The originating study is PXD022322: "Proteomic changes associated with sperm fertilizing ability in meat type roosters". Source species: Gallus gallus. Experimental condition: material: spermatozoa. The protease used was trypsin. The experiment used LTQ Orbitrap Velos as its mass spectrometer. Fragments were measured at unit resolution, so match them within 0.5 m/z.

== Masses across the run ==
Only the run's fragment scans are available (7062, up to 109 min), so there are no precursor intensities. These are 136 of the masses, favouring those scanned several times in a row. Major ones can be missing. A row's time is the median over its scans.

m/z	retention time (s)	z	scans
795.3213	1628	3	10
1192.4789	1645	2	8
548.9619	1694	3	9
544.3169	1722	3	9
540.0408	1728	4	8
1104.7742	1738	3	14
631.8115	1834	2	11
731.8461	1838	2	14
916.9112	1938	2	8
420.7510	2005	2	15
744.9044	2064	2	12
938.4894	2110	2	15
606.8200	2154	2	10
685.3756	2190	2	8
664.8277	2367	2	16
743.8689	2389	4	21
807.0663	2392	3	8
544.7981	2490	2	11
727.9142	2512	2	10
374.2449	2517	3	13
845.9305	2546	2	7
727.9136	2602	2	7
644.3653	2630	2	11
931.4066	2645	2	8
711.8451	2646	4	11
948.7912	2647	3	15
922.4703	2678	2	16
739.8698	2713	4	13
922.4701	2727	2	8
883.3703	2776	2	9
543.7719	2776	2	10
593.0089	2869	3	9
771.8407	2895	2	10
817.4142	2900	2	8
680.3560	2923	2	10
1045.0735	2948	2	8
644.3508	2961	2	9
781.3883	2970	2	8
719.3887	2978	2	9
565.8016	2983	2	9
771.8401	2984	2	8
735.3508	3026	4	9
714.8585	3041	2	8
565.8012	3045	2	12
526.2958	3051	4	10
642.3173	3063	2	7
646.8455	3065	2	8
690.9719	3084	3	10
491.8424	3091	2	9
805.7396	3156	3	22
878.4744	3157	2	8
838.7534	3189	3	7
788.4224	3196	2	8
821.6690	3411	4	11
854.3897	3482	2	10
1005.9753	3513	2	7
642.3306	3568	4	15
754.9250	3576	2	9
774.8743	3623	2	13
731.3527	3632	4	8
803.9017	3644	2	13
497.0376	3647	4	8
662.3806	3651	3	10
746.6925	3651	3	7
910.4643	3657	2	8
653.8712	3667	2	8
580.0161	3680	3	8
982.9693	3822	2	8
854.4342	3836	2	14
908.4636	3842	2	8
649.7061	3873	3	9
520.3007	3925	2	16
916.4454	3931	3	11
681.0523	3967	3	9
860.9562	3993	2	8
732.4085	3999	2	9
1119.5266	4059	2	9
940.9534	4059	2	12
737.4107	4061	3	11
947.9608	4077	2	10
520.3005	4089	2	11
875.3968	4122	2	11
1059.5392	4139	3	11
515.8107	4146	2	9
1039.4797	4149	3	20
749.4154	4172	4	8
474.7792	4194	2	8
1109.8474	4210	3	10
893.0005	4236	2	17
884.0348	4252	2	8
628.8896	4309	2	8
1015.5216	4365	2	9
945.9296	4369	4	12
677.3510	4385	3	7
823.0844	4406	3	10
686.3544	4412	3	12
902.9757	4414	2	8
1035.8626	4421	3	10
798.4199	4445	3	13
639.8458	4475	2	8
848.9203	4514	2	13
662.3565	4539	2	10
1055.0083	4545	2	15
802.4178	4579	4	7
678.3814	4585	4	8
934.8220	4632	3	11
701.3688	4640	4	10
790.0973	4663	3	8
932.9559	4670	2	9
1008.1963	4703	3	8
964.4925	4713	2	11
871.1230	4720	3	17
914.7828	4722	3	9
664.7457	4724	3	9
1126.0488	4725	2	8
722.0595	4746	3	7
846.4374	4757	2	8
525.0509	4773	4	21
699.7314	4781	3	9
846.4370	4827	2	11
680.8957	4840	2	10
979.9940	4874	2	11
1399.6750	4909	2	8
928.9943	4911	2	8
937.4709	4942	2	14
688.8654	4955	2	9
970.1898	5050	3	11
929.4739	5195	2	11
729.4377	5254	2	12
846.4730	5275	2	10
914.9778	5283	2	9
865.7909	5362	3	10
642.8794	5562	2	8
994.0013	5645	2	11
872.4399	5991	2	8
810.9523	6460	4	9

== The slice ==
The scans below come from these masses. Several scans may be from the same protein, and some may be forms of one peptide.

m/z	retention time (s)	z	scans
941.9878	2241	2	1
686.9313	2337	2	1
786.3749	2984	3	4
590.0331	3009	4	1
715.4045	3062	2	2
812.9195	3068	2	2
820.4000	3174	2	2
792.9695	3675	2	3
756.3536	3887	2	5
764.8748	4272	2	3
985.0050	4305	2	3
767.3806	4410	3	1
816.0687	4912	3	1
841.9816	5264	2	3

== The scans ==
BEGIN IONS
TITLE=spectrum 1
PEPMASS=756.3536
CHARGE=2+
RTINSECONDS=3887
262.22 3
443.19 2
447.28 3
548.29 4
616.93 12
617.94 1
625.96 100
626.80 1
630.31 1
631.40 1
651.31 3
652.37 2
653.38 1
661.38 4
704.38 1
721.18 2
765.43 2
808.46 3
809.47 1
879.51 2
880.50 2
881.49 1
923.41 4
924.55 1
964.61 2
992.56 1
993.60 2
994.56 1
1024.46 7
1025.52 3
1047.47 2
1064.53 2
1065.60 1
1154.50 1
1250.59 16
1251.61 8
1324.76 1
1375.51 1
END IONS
Shortlist:
1. FNPETDFLTGADGK - 0.99
What each peak is:
262.22	b2+
447.28	y5+
548.29	y6+
616.93	y12-H2O++
625.96	y12++
661.38	y7+
808.46	y8+
809.47	y8+ M+1
923.41	y9+
924.55	y9+ M+1
1024.46	y10+
1025.52	y10+ M+1
1047.47	b9-H2O+
1250.59	y12+
1251.61	y12+ M+1

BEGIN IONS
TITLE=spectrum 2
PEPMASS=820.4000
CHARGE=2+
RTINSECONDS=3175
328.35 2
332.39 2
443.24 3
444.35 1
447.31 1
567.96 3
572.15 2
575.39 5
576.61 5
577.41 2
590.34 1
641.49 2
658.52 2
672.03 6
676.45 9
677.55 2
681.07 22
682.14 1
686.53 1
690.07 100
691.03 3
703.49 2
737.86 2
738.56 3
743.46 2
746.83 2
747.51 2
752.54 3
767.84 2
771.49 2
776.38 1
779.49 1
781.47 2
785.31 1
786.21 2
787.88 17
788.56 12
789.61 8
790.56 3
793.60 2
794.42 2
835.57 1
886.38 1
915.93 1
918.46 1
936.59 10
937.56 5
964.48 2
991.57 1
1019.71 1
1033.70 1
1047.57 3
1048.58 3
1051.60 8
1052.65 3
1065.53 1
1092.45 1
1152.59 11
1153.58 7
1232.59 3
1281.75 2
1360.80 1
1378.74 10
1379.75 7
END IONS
Against scan 1, this peptide measures about 128.09 Da heavier. Shifted by that mass: scan 1's y5+ to 575.39 (y6+ here), y6+ to 676.45 (y7+ here), y8+ to 936.59 (y9+ here), y9+ to 1051.60 (y10+ here), y10+ to 1152.59 (y11+ here).
Shortlist:
1. FNPETDFLTGADGKK - 0.99
What each peak is:
332.39	y3+
567.96	y11-H2O++
575.39	y6+
676.45	y7+
677.55	y7+ M+1
681.07	y13-H2O++
690.07	y13++
936.59	y9+
937.56	y9+ M+1
1047.57	b9-H2O+
1051.60	y10+
1052.65	y10+ M+1
1152.59	y11+
1153.58	y11+ M+1
1378.74	y13+
1379.75	y13+ M+1

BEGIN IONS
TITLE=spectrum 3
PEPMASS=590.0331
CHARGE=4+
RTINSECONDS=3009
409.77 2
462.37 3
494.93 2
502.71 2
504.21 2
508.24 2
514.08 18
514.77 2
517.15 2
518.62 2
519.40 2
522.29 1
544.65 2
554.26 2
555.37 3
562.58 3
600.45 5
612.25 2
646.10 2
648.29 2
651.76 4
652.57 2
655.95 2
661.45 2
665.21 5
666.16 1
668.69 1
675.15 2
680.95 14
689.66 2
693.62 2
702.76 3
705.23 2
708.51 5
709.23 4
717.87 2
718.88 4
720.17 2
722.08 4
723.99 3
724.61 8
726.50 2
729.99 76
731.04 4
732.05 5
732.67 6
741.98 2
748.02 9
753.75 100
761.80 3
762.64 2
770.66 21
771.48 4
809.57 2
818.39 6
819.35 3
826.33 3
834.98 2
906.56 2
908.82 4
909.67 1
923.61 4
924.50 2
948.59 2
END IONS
Shortlist:
1. VAM[+15.9949]SHFEPNEYINYEKLEK - 0.99
What each peak is:
514.08	y12+++
680.95	y16+++
729.99	y17+++
753.75	y18+++
770.66	y12++
818.39	b7+
819.35	b7+ M+1
834.98	y13++
923.61	y7+
924.50	y7+ M+1

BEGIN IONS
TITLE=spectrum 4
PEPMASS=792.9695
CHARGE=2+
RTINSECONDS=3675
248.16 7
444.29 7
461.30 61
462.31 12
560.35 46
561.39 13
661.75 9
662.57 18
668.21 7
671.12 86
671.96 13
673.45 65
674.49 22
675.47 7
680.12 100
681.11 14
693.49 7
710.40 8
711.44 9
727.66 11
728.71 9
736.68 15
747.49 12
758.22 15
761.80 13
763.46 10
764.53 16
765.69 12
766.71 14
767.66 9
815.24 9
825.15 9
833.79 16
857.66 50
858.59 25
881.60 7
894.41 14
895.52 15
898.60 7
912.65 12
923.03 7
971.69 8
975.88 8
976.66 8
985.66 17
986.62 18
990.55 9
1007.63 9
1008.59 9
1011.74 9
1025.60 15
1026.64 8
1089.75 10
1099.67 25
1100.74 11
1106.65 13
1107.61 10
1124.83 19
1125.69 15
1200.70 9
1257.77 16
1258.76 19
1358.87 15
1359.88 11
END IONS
Shortlist:
1. LLTGTNQALLVNVTK - 0.99
What each peak is:
248.16	y2+
444.29	y4-NH3+
461.30	y4+
462.31	y4+ M+1
560.35	y5+
561.39	y5+ M+1
671.12	y13-H2O++
673.45	y6+
674.49	y6+ M+1
680.12	y13++
710.40	b7-H2O+
711.44	b7-NH3+
736.68	y14++
857.66	y8+
858.59	y8+ M+1
895.52	b9-NH3+
912.65	b9+
985.66	y9+
1007.63	b10-H2O+
1025.60	b10+
1026.64	b10+ M+1
1099.67	y10+
1100.74	y10+ M+1
1106.65	b11-H2O+
1107.61	b11-H2O+ M+1
1124.83	b11+
1125.69	b11+ M+1
1200.70	y11+
1257.77	y12+
1358.87	y13+
1359.88	y13+ M+1

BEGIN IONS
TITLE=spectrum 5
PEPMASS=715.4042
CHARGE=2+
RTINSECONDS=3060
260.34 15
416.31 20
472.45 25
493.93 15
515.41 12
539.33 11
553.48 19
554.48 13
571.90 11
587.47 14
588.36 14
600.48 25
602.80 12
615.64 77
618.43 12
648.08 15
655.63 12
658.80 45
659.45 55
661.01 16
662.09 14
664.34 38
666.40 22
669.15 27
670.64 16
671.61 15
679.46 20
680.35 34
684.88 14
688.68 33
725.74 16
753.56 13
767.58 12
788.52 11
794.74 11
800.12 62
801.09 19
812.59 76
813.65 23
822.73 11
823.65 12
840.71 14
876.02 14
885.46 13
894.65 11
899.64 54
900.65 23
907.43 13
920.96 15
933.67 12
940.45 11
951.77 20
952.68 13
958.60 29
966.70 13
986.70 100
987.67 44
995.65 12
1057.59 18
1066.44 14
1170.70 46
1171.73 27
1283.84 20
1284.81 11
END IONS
Shortlist:
1. LSGWSSPKDVILK - 0.99
What each peak is:
260.34	y2+
416.31	a4+
472.45	y4+
493.93	y9++
587.47	y5+
615.64	y11++
618.43	b6+
658.80	y12++
812.59	y7+
813.65	y7+ M+1
899.64	y8+
900.65	y8+ M+1
940.45	b9-H2O+
958.60	b9+
986.70	y9+
987.67	y9+ M+1
1057.59	b10+
1170.70	b11+
1171.73	b11+ M+1
1283.84	b12+
1284.81	b12+ M+1

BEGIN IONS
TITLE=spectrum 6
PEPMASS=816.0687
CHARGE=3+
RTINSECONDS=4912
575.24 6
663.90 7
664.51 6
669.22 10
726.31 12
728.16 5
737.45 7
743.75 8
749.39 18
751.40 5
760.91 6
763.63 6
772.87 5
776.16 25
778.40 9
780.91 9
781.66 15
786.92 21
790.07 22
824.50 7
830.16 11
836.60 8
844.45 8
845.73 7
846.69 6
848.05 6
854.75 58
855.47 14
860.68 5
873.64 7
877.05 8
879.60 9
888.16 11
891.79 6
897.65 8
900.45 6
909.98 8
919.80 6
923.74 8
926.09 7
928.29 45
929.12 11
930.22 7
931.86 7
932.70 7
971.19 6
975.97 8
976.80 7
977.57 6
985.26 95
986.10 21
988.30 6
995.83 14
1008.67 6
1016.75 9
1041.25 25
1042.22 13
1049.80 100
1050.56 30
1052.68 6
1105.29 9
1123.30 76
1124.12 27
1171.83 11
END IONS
Shortlist:
1. NSFENFEQLSTILVYNDREK - 0.99
What each peak is:
669.22	y11++
726.31	y12++
749.39	y18+++
778.40	y19+++
790.07	y13++
824.50	y6+
854.75	y14++
928.29	y15++
985.26	y16++
1049.80	y17++
1123.30	y18++

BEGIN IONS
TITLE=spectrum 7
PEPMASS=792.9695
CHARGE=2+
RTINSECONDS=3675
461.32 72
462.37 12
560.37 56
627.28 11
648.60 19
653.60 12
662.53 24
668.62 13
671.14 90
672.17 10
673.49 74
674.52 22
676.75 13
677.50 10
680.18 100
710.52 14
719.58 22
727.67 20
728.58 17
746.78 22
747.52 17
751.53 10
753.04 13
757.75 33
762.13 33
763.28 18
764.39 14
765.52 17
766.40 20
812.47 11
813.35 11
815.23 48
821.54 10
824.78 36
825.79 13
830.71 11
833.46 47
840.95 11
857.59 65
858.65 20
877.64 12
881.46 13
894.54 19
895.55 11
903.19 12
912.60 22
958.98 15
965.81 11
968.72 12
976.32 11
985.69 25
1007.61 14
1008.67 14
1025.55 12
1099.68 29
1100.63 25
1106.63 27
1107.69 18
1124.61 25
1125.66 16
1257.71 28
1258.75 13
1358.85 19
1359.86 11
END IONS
Same precursor as scan 4 and at about the same time. Shared peaks include scan 4's y5+, y6+, y8+, y9+, y10+, y12+, y13+ and y13++.
Shortlist:
1. LLTGTNQALLVNVTK - 0.99
What each peak is:
461.32	y4+
462.37	y4+ M+1
560.37	y5+
673.49	y6+
674.52	y6+ M+1
680.18	y13++
710.52	b7-H2O+
857.59	y8+
858.65	y8+ M+1
894.54	b9-H2O+
912.60	b9+
985.69	y9+
1007.61	b10-H2O+
1025.55	b10+
1099.68	y10+
1100.63	y10+ M+1
1106.63	b11-H2O+
1124.61	b11+
1125.66	b11+ M+1
1257.71	y12+
1258.75	y12+ M+1
1358.85	y13+
1359.86	y13+ M+1

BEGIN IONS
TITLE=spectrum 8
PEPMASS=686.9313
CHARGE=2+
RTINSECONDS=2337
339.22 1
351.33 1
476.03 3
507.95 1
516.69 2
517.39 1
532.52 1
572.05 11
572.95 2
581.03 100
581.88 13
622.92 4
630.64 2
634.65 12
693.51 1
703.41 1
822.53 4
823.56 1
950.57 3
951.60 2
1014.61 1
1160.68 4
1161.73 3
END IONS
Shortlist:
1. LVPLKETIKGFK - 0.99
What each peak is:
351.33	y3+
476.03	y8++
572.05	y10-H2O++
581.03	y10++
822.53	y7+
823.56	y7+ M+1
950.57	y8+
951.60	y8+ M+1
1160.68	y10+
1161.73	y10+ M+1

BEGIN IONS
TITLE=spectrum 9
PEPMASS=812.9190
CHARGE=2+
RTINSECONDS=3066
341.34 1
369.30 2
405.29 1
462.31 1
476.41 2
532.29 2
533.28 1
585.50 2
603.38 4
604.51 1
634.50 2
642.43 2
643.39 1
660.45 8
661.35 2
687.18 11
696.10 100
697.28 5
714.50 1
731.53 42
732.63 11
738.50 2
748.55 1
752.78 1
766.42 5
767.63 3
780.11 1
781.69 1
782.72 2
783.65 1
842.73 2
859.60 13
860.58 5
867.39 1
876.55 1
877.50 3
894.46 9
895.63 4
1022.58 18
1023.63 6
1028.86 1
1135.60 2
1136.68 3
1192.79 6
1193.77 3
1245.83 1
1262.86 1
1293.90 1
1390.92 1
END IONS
Shortlist:
1. YAPTGLYQPGTITSR - 0.99
What each peak is:
476.41	y4+
585.50	b6-H2O+
603.38	b6+
604.51	b6+ M+1
687.18	y13-H2O++
696.10	y13++
731.53	y7+
732.63	y7+ M+1
738.50	a7+
766.42	b7+
859.60	y8+
860.58	y8+ M+1
877.50	b8-NH3+
894.46	b8+
895.63	b8+ M+1
1022.58	y9+
1023.63	y9+ M+1
1135.60	y10+
1192.79	y11+
1193.77	y11+ M+1

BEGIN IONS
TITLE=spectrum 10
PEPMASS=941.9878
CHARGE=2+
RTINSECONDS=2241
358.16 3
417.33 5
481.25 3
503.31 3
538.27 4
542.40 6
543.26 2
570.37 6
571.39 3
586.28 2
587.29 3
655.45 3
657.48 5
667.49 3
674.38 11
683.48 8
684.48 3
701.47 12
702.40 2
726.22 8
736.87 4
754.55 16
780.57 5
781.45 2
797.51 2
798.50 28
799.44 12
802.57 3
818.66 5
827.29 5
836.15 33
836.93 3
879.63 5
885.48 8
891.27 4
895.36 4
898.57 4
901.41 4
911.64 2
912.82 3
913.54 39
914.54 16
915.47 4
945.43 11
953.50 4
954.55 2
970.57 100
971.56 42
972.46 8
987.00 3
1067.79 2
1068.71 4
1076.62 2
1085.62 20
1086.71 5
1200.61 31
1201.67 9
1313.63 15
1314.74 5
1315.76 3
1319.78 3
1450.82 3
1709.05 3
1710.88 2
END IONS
Shortlist:
1. IVYGHLDDPAKQEIER - 0.99
What each peak is:
417.33	y3+
542.40	a5+
570.37	b5+
655.45	a6+
674.38	y5+
683.48	b6+
684.48	b6+ M+1
754.55	y13++
780.57	b7-H2O+
781.45	b7-H2O+ M+1
798.50	b7+
799.44	b7+ M+1
802.57	y6+
836.15	y14++
885.48	y15++ or a8+
913.54	b8+
914.54	b8+ M+1
953.50	y8-NH3+
954.55	y8-NH3+ M+1
970.57	y8+
971.56	y8+ M+1
1085.62	y9+
1086.71	y9+ M+1
1200.61	y10+
1201.67	y10+ M+1
1313.63	y11+
1314.74	y11+ M+1
1319.78	b12-H2O+
1450.82	y12+
1709.05	b15+

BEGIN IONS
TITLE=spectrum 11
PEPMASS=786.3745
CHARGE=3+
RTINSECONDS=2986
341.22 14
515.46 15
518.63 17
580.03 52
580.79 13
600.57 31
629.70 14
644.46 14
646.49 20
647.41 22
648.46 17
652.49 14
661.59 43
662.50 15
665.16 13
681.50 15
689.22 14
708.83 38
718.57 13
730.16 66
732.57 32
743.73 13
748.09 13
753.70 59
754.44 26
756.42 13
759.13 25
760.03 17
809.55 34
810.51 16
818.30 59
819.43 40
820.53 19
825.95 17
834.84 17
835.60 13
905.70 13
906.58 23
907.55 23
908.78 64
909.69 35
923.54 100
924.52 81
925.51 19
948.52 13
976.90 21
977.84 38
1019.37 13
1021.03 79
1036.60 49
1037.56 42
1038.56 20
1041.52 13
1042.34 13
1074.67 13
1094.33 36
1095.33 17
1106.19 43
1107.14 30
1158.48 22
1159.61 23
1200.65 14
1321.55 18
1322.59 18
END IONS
The same neutral mass as scan 3, in a different charge state and at about the same time. Shared peaks include scan 3's b7+, y7+, y13++ and y18+++.
Shortlist:
1. VAM[+15.9949]SHFEPNEYINYEKLEK - 0.99
What each peak is:
515.46	b9++
580.03	b10++
600.57	y9++
646.49	y5+
652.49	b11-H2O++
661.59	b11++
665.16	y10++
689.22	b6+
753.70	y18+++
809.55	y6+
810.51	y6+ M+1
818.30	b7+
819.43	b7+ M+1
834.84	y13++
906.58	y7-NH3+
908.78	y14++
923.54	y7+
1036.60	y8+
1041.52	b17++
1094.33	y17++
1106.19	b18++
1158.48	b10+
1321.55	b11+
1322.59	b11+ M+1

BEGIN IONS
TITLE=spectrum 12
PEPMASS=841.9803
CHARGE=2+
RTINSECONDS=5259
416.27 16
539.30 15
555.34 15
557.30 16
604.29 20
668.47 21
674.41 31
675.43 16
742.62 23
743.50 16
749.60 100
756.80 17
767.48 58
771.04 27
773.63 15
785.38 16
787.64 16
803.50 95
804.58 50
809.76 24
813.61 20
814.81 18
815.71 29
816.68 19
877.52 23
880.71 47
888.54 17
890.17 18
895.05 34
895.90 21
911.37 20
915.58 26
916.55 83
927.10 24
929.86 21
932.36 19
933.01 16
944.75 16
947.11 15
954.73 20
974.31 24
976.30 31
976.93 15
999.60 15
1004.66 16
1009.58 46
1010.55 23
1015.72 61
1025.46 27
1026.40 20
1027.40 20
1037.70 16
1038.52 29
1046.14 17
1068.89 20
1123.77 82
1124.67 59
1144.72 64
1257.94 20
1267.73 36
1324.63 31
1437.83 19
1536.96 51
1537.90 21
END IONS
Shortlist:
1. VALAALEVIEEEGLVK - 0.99
What each peak is:
416.27	y4+
539.30	b6+
668.47	b7+
674.41	y6+
675.43	y6+ M+1
767.48	b8+
785.38	y7-H2O+
803.50	y7+
804.58	y7+ M+1
880.71	b9+
916.55	y8+
1009.58	b10+
1010.55	b10+ M+1
1015.72	y9+
1144.72	y10+
1257.94	y11+
1267.73	b12+
1324.63	b13+
1437.83	b14+
1536.96	b15+
1537.90	b15+ M+1

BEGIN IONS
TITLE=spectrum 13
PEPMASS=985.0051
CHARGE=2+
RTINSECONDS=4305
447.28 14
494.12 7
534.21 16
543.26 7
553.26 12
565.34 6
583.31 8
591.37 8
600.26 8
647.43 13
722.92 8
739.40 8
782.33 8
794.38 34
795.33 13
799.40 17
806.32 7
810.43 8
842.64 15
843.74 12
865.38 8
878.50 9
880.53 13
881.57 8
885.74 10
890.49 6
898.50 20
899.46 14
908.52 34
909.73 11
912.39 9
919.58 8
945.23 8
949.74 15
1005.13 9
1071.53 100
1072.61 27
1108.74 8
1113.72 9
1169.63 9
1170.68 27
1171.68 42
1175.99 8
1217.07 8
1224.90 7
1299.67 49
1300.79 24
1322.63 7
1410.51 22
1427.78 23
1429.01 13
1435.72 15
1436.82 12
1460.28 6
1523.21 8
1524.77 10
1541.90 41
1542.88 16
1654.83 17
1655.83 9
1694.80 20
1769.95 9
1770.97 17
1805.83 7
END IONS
Shortlist:
1. AKDINQEVYNFLSTAGAK - 0.99
What each peak is:
447.28	y5+
534.21	y6+
647.43	y7+
782.33	b7-NH3+
794.38	y8+
795.33	y8+ M+1
799.40	b7+
880.53	b8-H2O+
885.74	y16++
890.49	y9-H2O+
898.50	b8+
899.46	b8+ M+1
908.52	y9+
949.74	y17++
1071.53	y10+
1072.61	y10+ M+1
1170.68	y11+
1299.67	y12+
1300.79	y12+ M+1
1322.63	b11+
1427.78	y13+
1435.72	b12+
1436.82	b12+ M+1
1524.77	y14-NH3+
1541.90	y14+
1542.88	y14+ M+1
1654.83	y15+
1655.83	y15+ M+1
1694.80	b15+
1769.95	y16+
1805.83	b17-NH3+

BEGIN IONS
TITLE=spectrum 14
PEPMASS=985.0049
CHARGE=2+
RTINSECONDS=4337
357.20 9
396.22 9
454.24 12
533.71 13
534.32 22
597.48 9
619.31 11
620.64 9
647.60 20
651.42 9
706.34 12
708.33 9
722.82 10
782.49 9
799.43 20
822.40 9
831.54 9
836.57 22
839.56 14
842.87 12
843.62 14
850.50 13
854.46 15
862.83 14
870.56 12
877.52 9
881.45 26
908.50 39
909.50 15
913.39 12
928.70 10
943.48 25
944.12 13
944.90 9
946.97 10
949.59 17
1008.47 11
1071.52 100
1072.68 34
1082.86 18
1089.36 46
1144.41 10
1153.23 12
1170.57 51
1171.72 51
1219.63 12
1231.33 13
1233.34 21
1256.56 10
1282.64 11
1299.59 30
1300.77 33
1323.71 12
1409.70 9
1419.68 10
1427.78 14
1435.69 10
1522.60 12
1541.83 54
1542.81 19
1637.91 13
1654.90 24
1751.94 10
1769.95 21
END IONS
The same precursor as scan 13. Shared peaks include that scan's y10+, y11+, y12+, y13+, y14+, y15+, y16+ and y17++.
Shortlist:
1. AKDINQEVYNFLSTAGAK - 0.99
What each peak is:
534.32	y6+
782.49	b7-NH3+
799.43	b7+
870.56	a8+
881.45	b8-NH3+
908.50	y9+
909.50	y9+ M+1
949.59	y17++
1071.52	y10+
1072.68	y10+ M+1
1170.57	y11+
1282.64	y12-NH3+
1299.59	y12+
1409.70	y13-H2O+
1427.78	y13+
1435.69	b12+
1541.83	y14+
1542.81	y14+ M+1
1654.90	y15+
1751.94	b16+
1769.95	y16+

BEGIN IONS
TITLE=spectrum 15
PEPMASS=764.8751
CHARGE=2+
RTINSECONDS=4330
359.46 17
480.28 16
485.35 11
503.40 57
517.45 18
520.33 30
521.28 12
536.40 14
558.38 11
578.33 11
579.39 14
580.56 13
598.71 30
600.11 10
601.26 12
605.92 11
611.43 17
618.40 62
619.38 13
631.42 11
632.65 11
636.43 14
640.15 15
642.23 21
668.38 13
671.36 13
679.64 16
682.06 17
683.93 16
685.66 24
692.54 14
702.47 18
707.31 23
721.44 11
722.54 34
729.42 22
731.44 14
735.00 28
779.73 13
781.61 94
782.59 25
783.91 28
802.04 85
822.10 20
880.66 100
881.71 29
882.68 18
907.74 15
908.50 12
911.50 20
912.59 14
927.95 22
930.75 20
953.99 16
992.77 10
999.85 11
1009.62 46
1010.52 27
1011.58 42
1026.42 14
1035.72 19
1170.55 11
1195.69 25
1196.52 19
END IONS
Shortlist:
1. IGYWEVYDGSAIR - 0.99
What each peak is:
359.46	y3+
485.35	y5-H2O+
503.40	y5+
520.33	b4+
521.28	b4+ M+1
598.71	y10++
618.40	y6+
619.38	y6+ M+1
631.42	b5-H2O+
781.61	y7+
782.59	y7+ M+1
880.66	y8+
881.71	y8+ M+1
911.50	b7+
912.59	b7+ M+1
1009.62	y9+
1010.52	y9+ M+1
1170.55	b10+
1195.69	y10+
1196.52	y10+ M+1

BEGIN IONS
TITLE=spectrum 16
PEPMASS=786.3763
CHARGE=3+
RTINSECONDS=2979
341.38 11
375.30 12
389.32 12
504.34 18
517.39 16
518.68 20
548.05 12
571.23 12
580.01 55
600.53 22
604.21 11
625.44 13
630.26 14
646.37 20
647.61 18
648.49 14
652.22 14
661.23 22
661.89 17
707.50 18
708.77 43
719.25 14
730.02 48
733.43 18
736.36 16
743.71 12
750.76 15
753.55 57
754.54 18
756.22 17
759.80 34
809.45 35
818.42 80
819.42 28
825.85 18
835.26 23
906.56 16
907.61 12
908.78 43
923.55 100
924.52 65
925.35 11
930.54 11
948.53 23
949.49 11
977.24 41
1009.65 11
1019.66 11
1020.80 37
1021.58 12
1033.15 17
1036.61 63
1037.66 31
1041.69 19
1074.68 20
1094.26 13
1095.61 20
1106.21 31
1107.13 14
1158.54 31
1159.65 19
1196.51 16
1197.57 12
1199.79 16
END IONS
Same neutral mass as scan 3, in a different charge state and at about the same time. The peaks in common include scan 3's b7+, y7+, y13++, y17+++ and y18+++.
Shortlist:
1. VAM[+15.9949]SHFEPNEYINYEKLEK - 0.99
What each peak is:
389.32	y3+
517.39	y4+
580.01	b10++
600.53	y9++
646.37	y5+
661.23	b11++
730.02	y17+++
753.55	y18+++
809.45	y6+
818.42	b7+
819.42	b7+ M+1
835.26	y13++
908.78	y14++
923.55	y7+
924.52	y7+ M+1
977.24	y15++
1020.80	y16++
1036.61	y8+
1037.66	y8+ M+1
1041.69	b17++
1094.26	y17++
1106.21	b18++
1158.54	b10+
1159.65	b10+ M+1
1199.79	y9+

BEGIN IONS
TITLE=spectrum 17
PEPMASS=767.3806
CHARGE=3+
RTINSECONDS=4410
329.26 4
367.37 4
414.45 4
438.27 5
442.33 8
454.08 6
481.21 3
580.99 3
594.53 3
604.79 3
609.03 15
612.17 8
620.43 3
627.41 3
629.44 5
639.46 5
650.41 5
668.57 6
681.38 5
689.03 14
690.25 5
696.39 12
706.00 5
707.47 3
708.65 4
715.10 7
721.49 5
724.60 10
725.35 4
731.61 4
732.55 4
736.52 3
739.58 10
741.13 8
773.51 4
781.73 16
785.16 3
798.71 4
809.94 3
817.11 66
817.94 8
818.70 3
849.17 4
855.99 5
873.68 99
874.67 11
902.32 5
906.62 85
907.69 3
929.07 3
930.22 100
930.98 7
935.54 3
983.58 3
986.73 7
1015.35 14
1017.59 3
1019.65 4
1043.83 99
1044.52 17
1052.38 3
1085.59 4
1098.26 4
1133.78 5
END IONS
Shortlist:
1. DVGGLILANAC[+57.0215]GPC[+57.0215]IGQWDRK - 0.99
What each peak is:
329.26	b4+
442.33	b5+
609.03	y10++
668.57	b7+
689.03	y11++
696.39	y19+++
721.49	b8-H2O+
724.60	y12++
739.58	b8+
781.73	y13++
817.11	y14++
873.68	y15++
906.62	b10-H2O+
907.69	b10-H2O+ M+1
930.22	y16++
986.73	y17++
1015.35	y18++
1043.83	y19++
1044.52	y8-H2O+

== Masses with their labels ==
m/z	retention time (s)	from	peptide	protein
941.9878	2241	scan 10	IVYGHLDDPAKQEIER	ACO2
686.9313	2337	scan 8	LVPLKETIKGFK	ATP5F1B
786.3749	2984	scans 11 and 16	VAM[+15.9949]SHFEPNEYINYEKLEK	ACO2
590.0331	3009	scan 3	VAM[+15.9949]SHFEPNEYINYEKLEK	ACO2
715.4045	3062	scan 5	LSGWSSPKDVILK	ACO2
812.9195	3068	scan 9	YAPTGLYQPGTITSR	EFHC2
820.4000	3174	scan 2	FNPETDFLTGADGKK	ACO2
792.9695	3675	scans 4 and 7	LLTGTNQALLVNVTK	ARMC4
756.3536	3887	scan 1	FNPETDFLTGADGK	ACO2
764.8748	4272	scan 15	IGYWEVYDGSAIR	TBC1D24L
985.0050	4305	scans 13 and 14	AKDINQEVYNFLSTAGAK	ACO2
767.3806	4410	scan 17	DVGGLILANAC[+57.0215]GPC[+57.0215]IGQWDRK	ACO2
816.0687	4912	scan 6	NSFENFEQLSTILVYNDREK	EFHC2
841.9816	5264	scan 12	VALAALEVIEEEGLVK	OAT

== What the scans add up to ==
- Scans 1, 2, 3, 5, 10, 11, 13, 14, 16 and 17: 7 peptides of Aconitate hydratase, mitochondrial (ACO2, Q8AYI3). These scans cover residues 34-52, 71-86, 145-162, 240-252, 440-460 and 509-523 of its 785 residues.
- Scans 6 and 9: 2 peptides of EF-hand domain-containing family member C2 (EFHC2, Q32TG3). These scans cover residues 287-301 and 630-649 of its 746 residues.